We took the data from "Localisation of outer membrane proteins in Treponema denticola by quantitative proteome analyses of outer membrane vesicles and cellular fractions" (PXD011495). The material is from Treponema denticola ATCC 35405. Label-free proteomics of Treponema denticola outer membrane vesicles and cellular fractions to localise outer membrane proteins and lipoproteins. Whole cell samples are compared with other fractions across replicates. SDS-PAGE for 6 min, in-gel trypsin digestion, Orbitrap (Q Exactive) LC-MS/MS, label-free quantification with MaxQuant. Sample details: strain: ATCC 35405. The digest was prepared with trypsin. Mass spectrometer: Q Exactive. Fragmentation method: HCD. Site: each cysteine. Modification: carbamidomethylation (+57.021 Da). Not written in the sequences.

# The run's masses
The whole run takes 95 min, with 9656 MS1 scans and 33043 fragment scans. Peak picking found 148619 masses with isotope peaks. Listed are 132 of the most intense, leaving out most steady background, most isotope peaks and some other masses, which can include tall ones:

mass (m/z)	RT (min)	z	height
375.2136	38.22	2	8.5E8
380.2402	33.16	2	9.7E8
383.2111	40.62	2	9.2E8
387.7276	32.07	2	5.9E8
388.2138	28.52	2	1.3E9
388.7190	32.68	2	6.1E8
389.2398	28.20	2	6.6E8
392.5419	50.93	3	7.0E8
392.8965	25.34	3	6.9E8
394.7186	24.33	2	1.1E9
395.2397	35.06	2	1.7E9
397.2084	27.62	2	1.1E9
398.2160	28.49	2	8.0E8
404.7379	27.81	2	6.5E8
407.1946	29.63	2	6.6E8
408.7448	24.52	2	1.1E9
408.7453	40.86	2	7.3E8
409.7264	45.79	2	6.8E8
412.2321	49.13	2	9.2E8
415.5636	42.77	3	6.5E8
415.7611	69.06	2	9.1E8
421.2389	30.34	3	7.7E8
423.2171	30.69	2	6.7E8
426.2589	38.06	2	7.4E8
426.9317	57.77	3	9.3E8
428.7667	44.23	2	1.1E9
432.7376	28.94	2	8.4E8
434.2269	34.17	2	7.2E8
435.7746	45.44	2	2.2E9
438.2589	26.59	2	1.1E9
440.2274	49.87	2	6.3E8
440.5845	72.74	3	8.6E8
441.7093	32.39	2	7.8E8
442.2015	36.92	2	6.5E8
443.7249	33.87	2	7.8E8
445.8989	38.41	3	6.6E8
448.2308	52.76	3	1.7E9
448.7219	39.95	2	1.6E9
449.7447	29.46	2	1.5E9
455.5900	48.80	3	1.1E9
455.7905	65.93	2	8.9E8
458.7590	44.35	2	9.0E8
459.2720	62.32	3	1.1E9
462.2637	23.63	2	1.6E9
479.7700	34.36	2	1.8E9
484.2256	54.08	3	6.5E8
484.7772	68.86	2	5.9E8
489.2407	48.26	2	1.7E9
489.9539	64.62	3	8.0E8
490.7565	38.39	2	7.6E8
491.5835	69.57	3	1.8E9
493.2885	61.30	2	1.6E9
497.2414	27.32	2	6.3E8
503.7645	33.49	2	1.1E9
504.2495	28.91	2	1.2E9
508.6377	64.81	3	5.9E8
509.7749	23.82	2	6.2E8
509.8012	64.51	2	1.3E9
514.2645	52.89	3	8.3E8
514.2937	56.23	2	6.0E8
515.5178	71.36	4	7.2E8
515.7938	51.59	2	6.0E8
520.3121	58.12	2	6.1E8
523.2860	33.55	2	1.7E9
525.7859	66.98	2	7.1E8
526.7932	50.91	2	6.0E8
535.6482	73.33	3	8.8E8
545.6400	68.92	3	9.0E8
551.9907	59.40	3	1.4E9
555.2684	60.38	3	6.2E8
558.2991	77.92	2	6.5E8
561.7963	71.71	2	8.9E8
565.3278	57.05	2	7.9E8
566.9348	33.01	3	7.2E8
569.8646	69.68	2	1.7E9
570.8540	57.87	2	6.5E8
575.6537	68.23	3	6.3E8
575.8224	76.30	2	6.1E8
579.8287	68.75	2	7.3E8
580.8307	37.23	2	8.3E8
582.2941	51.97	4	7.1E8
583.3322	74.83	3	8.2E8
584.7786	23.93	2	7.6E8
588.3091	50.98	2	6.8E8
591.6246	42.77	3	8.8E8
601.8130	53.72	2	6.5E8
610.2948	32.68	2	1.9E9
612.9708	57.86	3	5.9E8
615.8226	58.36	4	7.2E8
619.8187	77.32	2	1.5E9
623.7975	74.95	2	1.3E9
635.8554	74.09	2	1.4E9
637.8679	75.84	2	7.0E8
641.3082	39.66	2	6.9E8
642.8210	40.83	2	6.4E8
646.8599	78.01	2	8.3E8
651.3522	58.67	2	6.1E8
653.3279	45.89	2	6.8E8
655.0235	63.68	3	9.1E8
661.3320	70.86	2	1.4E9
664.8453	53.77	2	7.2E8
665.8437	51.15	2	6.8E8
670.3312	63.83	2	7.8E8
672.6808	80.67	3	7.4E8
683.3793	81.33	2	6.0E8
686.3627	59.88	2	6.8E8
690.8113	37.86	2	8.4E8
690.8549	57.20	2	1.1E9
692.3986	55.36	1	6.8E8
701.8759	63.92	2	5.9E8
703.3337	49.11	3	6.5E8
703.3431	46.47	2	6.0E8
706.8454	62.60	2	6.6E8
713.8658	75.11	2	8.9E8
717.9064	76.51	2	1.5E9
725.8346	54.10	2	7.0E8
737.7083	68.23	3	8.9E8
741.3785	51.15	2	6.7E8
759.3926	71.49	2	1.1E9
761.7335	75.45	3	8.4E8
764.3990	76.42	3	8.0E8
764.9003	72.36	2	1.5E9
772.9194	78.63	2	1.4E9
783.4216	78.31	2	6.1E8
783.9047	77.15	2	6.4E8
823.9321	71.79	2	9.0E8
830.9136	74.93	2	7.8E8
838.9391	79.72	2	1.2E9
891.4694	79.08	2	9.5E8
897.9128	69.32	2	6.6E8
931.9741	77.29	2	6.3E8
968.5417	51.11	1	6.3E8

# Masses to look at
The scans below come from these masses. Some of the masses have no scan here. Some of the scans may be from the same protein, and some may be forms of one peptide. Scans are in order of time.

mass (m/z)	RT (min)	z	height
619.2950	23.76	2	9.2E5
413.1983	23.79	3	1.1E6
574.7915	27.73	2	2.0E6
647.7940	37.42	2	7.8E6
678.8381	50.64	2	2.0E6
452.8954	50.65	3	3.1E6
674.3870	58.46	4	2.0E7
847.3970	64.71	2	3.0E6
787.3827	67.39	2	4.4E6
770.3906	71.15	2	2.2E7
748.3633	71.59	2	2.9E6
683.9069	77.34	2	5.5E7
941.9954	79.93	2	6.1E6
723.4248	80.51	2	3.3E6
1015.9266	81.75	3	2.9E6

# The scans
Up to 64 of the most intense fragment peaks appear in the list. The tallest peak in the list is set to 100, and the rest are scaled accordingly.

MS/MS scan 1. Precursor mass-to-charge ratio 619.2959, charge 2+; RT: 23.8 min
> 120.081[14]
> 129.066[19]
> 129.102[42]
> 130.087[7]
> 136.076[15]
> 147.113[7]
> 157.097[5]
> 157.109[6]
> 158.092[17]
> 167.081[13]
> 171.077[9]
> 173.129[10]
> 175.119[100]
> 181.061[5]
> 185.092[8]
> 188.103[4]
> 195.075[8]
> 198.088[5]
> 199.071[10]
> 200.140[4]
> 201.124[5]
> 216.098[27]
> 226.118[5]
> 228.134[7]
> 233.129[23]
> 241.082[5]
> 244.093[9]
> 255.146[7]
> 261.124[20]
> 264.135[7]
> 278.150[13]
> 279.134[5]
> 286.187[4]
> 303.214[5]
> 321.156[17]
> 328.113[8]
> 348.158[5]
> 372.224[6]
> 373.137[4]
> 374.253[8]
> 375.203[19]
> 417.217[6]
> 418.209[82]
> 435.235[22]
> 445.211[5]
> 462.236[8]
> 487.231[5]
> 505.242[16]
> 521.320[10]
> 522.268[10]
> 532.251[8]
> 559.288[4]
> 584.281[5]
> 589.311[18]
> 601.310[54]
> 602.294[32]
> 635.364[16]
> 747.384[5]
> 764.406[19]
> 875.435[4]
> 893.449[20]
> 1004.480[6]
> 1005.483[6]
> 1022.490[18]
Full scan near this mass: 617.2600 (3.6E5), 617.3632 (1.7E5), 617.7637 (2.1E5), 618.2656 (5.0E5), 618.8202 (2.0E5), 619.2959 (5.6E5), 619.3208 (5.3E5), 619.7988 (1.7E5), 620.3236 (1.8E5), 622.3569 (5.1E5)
Peaks accounted for:
imm. F	120.081
y1-H2O	157.109
y1-NH3	158.092
y1	175.119
a2	188.103
b2-H2O	198.088
b2-NH3	199.071
b2	216.098
y2-NH3	286.187
y2	303.214
b3-NH3	328.113
int(NEE)	373.137
y3	374.253
y4	521.320
y5	635.364
y6-NH3	747.384
y6	764.406
y7-H2O	875.435
y7	893.449
y8-H2O	1004.480
y8-H2O isotope	1005.483
y8	1022.490
Best hit: TNEEENFAKR [near certain]
Protein: Lon protease (lon, Q73PX5)

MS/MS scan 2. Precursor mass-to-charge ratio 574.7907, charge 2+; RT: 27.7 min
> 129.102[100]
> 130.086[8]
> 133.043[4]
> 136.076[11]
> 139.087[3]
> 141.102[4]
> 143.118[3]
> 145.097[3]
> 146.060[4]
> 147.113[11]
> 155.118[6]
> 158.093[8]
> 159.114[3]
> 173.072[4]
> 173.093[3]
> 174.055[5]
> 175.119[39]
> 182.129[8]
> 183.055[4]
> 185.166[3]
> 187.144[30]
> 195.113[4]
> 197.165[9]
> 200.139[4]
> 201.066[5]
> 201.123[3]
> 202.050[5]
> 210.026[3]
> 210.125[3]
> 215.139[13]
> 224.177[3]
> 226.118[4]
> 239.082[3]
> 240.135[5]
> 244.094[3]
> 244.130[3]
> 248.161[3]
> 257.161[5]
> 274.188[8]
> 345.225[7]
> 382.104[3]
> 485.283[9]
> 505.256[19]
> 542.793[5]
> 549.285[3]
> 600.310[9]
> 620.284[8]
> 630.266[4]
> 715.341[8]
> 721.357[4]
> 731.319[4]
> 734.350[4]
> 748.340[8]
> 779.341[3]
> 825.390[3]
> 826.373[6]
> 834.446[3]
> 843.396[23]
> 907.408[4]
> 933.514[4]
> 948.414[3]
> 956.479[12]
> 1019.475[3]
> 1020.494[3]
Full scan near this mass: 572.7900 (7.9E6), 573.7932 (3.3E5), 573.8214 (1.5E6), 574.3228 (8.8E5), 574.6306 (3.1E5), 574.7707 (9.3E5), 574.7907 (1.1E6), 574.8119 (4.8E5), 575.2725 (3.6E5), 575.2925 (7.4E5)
Peaks accounted for:
y1-NH3	158.093
y1	175.119
b2-H2O	224.177
b4	485.283
p-CH4SO^2	542.793
y4	549.285
b5	600.310
y6-CH4SO	715.341
y6	779.341
y7	907.408
b8-H2O	956.479
y8	1020.494
Best hit: KIQDDLNM[Oxidation]R [very likely]
Protein: Lon protease (lon, Q73PX5)

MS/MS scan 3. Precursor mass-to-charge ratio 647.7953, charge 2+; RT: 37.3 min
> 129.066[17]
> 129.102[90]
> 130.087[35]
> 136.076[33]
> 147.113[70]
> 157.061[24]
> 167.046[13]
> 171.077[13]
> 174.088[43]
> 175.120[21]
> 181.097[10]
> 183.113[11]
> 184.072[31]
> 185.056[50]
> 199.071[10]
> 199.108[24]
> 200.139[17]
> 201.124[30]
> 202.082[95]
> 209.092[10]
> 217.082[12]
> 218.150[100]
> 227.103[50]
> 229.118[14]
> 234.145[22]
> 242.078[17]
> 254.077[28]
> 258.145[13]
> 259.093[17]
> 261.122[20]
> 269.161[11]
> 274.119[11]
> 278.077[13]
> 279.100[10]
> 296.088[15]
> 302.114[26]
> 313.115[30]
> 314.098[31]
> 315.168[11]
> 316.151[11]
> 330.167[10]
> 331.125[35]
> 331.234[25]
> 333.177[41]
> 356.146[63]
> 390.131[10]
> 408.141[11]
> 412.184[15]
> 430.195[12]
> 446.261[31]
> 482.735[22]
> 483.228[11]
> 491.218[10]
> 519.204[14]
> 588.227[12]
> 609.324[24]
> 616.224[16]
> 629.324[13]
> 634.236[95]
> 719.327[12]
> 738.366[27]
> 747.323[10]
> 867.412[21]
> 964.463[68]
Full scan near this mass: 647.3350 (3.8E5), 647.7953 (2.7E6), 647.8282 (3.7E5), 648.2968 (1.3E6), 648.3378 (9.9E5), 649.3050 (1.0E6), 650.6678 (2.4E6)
Peaks accounted for:
y1-H2O	129.102
y1-NH3	130.087
imm. Y	136.076
y1	147.113
a2	174.088
b2-H2O	184.072
b2-NH3	185.056
int(SE-H2O)	199.071
int(EP-CO)	199.108
y2-H2O	200.139
y2-NH3	201.124
b2	202.082
int(EP-H2O)	209.092
int(SE)	217.082
y2	218.150
int(EP)	227.103
int(DI)	229.118
int(EE)	259.093
int(YD)	279.100
b3-H2O	313.115
b3-NH3	314.098
b3	331.125
y3	331.234
int(EPE)	356.146
int(EYD-H2O)	390.131
int(EYD)	408.141
y4	446.261
y8^2	482.735
y5	609.324
int(PEEYD)	634.236
y6	738.366
int(PEEYDI)	747.323
y7	867.412
y8	964.463
Best hit: NSEPEEYDIAK [near certain]
Protein: Lon protease (lon, Q73PX5)

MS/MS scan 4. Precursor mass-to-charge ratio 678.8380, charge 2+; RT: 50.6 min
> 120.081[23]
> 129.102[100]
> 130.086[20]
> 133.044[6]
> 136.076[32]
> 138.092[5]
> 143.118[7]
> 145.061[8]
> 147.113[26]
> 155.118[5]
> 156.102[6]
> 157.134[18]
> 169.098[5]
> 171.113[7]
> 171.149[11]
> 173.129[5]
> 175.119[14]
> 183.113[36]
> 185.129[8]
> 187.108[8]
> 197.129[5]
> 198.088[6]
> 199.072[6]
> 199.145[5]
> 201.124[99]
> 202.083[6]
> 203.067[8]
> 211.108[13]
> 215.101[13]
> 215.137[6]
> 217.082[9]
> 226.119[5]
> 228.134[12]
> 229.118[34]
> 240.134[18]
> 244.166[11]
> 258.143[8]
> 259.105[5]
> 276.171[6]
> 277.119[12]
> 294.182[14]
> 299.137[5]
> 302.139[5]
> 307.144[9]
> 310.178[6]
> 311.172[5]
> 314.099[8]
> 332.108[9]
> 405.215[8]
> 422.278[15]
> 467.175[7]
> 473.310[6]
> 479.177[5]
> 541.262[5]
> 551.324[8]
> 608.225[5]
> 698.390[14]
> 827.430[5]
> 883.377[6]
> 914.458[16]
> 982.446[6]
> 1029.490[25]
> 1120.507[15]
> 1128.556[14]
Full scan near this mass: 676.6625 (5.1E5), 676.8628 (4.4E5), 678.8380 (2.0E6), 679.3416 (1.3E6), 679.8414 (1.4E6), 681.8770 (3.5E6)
Peaks accounted for:
imm. F	120.081
y1-H2O	129.102
y1-NH3	130.086
y1	147.113
a2	201.124
b2-H2O	211.108
b2	229.118
y2-H2O	276.171
y2	294.182
b3-H2O	310.178
int(DSE-H2O)	314.099
int(DSE)	332.108
y6-H2O^2	405.215
y3	422.278
int(DSEF)	479.177
y4	551.324
y5	698.390
y6	827.430
y7	914.458
y8	1029.490
y9	1128.556
Best hit: EVVDSEFEKFK [near certain]
Protein: Lon protease (lon, Q73PX5)

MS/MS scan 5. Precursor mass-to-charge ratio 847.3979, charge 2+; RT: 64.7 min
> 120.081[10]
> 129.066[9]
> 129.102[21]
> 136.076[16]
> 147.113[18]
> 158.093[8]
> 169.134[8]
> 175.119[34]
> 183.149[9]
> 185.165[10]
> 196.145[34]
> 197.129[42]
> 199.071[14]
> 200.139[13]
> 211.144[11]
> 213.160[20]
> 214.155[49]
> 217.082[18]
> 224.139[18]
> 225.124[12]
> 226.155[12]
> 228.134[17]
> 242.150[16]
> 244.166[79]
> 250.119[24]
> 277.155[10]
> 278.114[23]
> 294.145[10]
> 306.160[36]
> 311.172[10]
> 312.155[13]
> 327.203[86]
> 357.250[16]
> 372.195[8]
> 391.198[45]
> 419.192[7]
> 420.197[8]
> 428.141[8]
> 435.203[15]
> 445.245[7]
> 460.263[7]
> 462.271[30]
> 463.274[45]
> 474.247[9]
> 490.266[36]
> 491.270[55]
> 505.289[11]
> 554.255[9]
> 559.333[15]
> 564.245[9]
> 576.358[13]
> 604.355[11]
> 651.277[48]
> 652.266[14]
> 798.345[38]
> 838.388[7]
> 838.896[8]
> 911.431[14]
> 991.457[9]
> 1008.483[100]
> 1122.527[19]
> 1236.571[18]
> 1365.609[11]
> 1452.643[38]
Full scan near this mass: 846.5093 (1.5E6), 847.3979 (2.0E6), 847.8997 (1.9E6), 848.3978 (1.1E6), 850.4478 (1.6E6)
Peaks accounted for:
imm. F	120.081
y1-NH3	158.093
y1	175.119
a2	214.155
b2-H2O	224.139
b2-NH3	225.124
b2	242.150
y2	306.160
b3-H2O	311.172
b3-NH3	312.155
y3	435.203
int(PLFS)	445.245
b5-H2O	554.255
y4	564.245
y5	651.277
y6	798.345
p-H2O^2	838.388
p-H2O^2 isotope	838.896
y7	911.431
y8-NH3	991.457
y8	1008.483
y9	1122.527
y10	1236.571
y11	1365.609
y12	1452.643
Best hit: QLSENNPLFSEEMR [near certain]
Protein: Lon protease (lon, Q73PX5)

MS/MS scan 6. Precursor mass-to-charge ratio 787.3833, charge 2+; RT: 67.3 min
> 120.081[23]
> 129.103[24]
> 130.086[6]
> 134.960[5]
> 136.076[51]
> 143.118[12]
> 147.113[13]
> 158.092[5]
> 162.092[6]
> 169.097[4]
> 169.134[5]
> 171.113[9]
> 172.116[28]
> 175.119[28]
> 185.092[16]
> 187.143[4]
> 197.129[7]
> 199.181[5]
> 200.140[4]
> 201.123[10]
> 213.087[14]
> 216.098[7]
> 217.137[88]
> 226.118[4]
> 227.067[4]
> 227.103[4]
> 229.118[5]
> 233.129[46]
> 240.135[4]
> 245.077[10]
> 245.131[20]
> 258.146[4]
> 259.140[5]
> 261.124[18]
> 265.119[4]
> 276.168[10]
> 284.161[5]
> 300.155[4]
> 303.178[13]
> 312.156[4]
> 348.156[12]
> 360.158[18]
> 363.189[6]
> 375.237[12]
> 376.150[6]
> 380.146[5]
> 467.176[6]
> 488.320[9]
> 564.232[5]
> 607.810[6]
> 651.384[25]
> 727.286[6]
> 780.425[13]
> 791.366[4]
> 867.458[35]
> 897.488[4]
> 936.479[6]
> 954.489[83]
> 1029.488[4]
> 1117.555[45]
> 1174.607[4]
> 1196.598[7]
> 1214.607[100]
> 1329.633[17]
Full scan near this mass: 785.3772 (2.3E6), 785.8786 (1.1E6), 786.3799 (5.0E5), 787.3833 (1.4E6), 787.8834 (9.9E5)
Peaks accounted for:
imm. Y	136.076
y1-NH3	158.092
y1	175.119
int(DP-CO)	185.092
int(VT)	201.123
int(DP)	213.087
a2	217.137
int(LD)	229.118
int(PY-CO)	233.129
b2	245.131
y2-NH3	259.140
int(PY)	261.124
y2	276.168
int(PYS)	348.156
b3	360.158
y3	375.237
int(DPY)	376.150
int(SEY)	380.146
int(YSSE)	467.176
y4	488.320
int(PYSSE)	564.232
y10^2	607.810
y5	651.384
y6	780.425
y7	867.458
y8-H2O	936.479
y8	954.489
y9	1117.555
y10-H2O	1196.598
y10	1214.607
y11	1329.633
Best hit: MLDPYSSEYIVTR [near certain]
Protein: Lon protease (lon, Q73PX5)

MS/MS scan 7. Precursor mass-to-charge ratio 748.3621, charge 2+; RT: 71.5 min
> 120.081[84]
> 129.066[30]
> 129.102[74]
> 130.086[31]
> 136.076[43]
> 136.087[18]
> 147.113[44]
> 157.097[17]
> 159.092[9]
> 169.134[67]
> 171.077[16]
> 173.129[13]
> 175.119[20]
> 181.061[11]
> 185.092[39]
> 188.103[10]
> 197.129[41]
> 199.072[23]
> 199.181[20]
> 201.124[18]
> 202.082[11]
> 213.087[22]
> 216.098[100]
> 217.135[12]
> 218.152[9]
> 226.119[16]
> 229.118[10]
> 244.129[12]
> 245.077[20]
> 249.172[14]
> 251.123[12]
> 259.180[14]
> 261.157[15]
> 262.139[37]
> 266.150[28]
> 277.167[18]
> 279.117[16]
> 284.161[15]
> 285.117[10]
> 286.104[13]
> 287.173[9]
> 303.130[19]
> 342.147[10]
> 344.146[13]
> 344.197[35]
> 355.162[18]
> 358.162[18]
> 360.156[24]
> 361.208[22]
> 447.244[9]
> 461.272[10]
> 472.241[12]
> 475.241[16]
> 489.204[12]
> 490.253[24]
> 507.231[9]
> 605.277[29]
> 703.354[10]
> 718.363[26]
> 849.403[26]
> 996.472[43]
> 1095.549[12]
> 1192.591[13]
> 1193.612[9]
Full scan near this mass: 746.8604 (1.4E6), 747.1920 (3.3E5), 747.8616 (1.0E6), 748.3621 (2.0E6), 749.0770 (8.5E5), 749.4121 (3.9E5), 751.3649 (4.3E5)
Peaks accounted for:
imm. F	120.081
y1-H2O	129.102
y1-NH3	130.086
y1	147.113
int(SP-CO)	157.097
int(PV-CO)	169.134
int(SP)	185.092
a2	188.103
int(PV)	197.129
b2-NH3	199.072
int(ID-CO)	201.124
int(NS)	202.082
b2	216.098
int(ID)	229.118
y2-H2O	244.129
int(DE)	245.077
int(FM-CO)	251.123
y2	262.139
int(SPV-H2O)	266.150
int(FM)	279.117
int(SPV)	284.161
b3-H2O	285.117
b3-NH3	286.104
b3	303.130
int(DEV)	344.146
int(PVF)	344.197
int(IDE)	358.162
int(MID)	360.156
y3	361.208
y4-H2O	472.241
int(PVFM)	475.241
int(MIDE)	489.204
y4	490.253
int(FMID)	507.231
y5	605.277
int(PVFMID)	703.354
y6	718.363
y7	849.403
y8	996.472
y9	1095.549
y10	1192.591
Best hit: TNSPVFMIDEVDK via the M+1 peak [near certain]
Protein: Lon protease (lon, Q73PX5)

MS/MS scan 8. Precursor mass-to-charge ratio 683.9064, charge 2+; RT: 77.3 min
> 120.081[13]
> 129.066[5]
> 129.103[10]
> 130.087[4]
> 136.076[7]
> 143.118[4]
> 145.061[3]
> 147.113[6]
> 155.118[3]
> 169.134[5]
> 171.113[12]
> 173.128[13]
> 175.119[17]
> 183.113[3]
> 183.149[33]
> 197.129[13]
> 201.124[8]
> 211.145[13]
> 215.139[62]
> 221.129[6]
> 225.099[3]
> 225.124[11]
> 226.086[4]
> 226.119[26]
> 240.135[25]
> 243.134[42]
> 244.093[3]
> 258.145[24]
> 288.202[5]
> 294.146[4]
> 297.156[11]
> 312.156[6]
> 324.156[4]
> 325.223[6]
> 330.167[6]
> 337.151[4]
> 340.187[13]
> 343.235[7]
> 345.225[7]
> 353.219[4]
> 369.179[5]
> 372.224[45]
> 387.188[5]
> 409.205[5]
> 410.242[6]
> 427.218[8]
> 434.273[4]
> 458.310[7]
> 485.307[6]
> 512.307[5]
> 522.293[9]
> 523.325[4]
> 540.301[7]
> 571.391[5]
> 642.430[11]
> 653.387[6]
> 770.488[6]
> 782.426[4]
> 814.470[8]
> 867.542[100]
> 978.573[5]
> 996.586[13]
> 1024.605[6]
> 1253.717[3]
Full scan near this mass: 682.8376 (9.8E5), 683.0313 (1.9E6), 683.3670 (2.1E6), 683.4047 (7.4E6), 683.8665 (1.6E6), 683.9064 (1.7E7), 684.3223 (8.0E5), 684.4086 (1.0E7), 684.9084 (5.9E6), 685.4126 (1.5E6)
Peaks accounted for:
y1-H2O	129.103
y1-NH3	130.087
y1	147.113
a2	215.139
b2-H2O	225.124
b2	243.134
y2-NH3	258.145
int(IES-H2O)	312.156
int(IES)	330.167
int(PIE)	340.187
y3	372.224
int(PIES)	427.218
y4	485.307
int(PIESL)	540.301
int(PIESLL)	653.387
y7	814.470
y9	1024.605
Best hit: EIVPIESLLPQK via the M+1 peak [near certain]
Protein: Lon protease (lon, Q73PX5)

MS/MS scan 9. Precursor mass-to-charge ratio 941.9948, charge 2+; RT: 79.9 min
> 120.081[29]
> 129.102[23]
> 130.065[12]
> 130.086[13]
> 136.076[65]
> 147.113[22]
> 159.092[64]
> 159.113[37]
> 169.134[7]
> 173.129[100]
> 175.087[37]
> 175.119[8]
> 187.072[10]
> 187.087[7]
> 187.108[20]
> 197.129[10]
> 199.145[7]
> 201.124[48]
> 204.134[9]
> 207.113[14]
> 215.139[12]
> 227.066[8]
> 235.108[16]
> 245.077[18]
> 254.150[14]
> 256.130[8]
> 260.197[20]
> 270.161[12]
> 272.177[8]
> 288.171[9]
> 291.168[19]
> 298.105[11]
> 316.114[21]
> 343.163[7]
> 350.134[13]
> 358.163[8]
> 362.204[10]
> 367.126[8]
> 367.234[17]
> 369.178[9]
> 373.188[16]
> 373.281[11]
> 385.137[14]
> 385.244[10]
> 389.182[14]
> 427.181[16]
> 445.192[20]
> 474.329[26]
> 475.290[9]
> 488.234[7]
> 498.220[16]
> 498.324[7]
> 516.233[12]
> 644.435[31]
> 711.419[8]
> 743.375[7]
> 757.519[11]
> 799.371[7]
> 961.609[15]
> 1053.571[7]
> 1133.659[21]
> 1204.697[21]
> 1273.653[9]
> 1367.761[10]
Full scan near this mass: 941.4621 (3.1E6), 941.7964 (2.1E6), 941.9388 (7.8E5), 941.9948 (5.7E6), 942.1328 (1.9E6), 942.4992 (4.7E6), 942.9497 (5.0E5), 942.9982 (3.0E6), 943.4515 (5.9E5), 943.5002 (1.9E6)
Peaks accounted for:
imm. F	120.081
y1-H2O	129.102
y1-NH3	130.086
imm. Y	136.076
y1	147.113
a2	173.129
int(DA)	187.072
int(LT-H2O)	197.129
b2	201.124
int(AY-CO)	207.113
int(LT)	215.139
int(ED-H2O)	227.066
int(AY)	235.108
int(ED)	245.077
y2	260.197
int(EDA-H2O)	298.105
int(EDA)	316.114
int(DAY)	350.134
int(IED)	358.163
y3	373.281
int(IGLT)	385.244
b4-H2O	427.181
b4	445.192
y4	474.329
a5	488.234
b5-H2O	498.220
b5	516.233
y6	644.435
y7	757.519
y9	961.609
y11	1133.659
y12	1204.697
y13	1367.761
Best hit: SIEDAYAGDGFIGLTLLK [near certain]
Protein: Lon protease (lon, Q73PX5)

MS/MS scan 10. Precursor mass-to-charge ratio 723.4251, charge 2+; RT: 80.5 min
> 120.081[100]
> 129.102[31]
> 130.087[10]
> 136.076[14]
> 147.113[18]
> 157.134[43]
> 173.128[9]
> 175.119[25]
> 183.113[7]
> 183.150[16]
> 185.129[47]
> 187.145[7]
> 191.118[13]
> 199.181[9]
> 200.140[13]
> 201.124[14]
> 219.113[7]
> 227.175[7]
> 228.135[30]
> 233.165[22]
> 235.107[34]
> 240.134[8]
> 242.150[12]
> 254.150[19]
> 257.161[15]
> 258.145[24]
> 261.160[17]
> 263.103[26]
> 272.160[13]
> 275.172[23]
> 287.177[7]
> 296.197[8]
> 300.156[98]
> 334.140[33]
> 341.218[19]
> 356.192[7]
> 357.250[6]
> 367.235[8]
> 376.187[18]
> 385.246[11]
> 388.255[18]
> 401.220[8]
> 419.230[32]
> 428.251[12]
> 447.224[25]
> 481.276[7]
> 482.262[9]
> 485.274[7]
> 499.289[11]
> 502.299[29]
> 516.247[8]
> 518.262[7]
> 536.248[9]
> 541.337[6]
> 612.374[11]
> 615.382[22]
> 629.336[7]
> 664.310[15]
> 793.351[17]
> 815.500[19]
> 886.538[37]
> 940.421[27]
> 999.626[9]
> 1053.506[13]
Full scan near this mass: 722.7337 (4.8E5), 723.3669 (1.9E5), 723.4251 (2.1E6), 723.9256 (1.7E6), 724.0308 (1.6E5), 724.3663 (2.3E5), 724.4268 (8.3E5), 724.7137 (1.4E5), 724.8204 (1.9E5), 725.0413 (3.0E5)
Peaks accounted for:
imm. F	120.081
y1-H2O	129.102
y1-NH3	130.087
y1	147.113
a2	157.134
int(SI-CO)	173.128
int(SI-H2O)	183.113
b2	185.129
int(IL-CO)	199.181
int(LN-CO)	200.140
int(SI)	201.124
int(IL)	227.175
int(LN)	228.135
int(FI-CO)	233.165
int(DF-CO)	235.107
int(IQ)	242.150
y2-H2O	257.161
y2-NH3	258.145
int(FI)	261.160
int(DF)	263.103
a3	272.160
y2	275.172
b3	300.156
int(ADF)	334.140
int(ILN)	341.218
int(NIQ)	356.192
int(DFI)	376.187
int(IASI)	385.246
y3	388.255
a4	419.230
int(SILN)	428.251
b4	447.224
y4-NH3	485.274
y4	502.299
y5	615.382
y7	815.500
y8	886.538
y9	999.626
Best hit: IADFIASILNIQK [near certain]
Protein: Lon protease (lon, Q73PX5)

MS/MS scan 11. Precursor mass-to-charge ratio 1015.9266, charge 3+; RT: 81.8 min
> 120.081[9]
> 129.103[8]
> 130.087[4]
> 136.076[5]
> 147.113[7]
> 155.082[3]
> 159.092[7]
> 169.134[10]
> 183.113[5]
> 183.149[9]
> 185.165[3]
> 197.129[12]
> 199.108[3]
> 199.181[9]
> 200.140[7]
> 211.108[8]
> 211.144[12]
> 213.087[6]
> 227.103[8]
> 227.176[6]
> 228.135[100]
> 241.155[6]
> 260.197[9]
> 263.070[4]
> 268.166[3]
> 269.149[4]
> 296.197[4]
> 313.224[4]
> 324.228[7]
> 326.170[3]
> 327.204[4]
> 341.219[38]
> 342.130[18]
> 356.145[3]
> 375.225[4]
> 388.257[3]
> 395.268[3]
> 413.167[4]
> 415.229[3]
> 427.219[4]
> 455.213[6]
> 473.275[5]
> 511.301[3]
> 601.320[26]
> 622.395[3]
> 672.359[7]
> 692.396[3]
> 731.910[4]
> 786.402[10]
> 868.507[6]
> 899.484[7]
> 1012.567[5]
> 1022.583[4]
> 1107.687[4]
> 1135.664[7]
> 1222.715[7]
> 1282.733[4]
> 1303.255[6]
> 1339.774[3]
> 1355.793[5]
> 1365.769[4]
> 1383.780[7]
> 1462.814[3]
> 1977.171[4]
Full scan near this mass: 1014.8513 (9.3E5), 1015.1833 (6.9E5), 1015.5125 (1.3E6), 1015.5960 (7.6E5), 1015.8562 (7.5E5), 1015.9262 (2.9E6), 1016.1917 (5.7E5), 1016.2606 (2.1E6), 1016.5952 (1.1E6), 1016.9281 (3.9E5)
Peaks accounted for:
imm. F	120.081
y1-H2O	129.103
y1-NH3	130.087
y1	147.113
int(PG)	155.082
int(VP-CO)	169.134
int(PL-CO)	183.149
int(VP)	197.129
int(TP)	199.108
int(LL-CO)	199.181
a2	200.140
b2-NH3	211.108
int(PL)	211.144
int(PE)	227.103
int(LL)	227.176
b2	228.135
y2	260.197
int(PGI)	268.166
a3	313.224
int(PLL)	324.228
int(NIV)	327.204
b3	341.219
int(PED)	342.130
y3	375.225
int(APED)	413.167
int(PEDI)	455.213
int(PLSGR)	511.301
y5	601.320
int(PLLINA)	622.395
y6	672.359
y7	786.402
y8	899.484
y9	1012.567
y11	1222.715
y24^2	1303.255
Best hit: LNIVPLSGRPIFPGIFTPLLINAPEDIK via the M+1 peak [very likely]
Protein: Lon protease (lon, Q73PX5)

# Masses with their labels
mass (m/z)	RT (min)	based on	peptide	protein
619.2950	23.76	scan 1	TNEEENFAKR	lon
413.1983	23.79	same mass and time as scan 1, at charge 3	TNEEENFAKR	lon
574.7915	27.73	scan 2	KIQDDLNM[Oxidation]R	lon
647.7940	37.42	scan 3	NSEPEEYDIAK	lon
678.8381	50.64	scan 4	EVVDSEFEKFK	lon
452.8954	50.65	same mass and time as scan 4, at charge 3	EVVDSEFEKFK	lon
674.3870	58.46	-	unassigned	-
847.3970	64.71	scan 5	QLSENNPLFSEEMR	lon
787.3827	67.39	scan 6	MLDPYSSEYIVTR	lon
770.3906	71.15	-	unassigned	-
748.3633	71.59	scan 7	TNSPVFMIDEVDK via the M+1 peak	lon
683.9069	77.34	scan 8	EIVPIESLLPQK via the M+1 peak	lon
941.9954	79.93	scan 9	SIEDAYAGDGFIGLTLLK	lon
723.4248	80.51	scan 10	IADFIASILNIQK	lon
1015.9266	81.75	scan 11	LNIVPLSGRPIFPGIFTPLLINAPEDIK via the M+1 peak	lon

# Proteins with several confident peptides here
- Scans 1, 2, 3, 4, 5, 6, 7, 8, 9, 10 and 11: 11 peptides of Lon protease (lon, Q73PX5). These scans cover residues 6-63, 146-159, 171-183, 218-226, 255-264, 276-299, 312-322 and 422-434 of its 791 residues.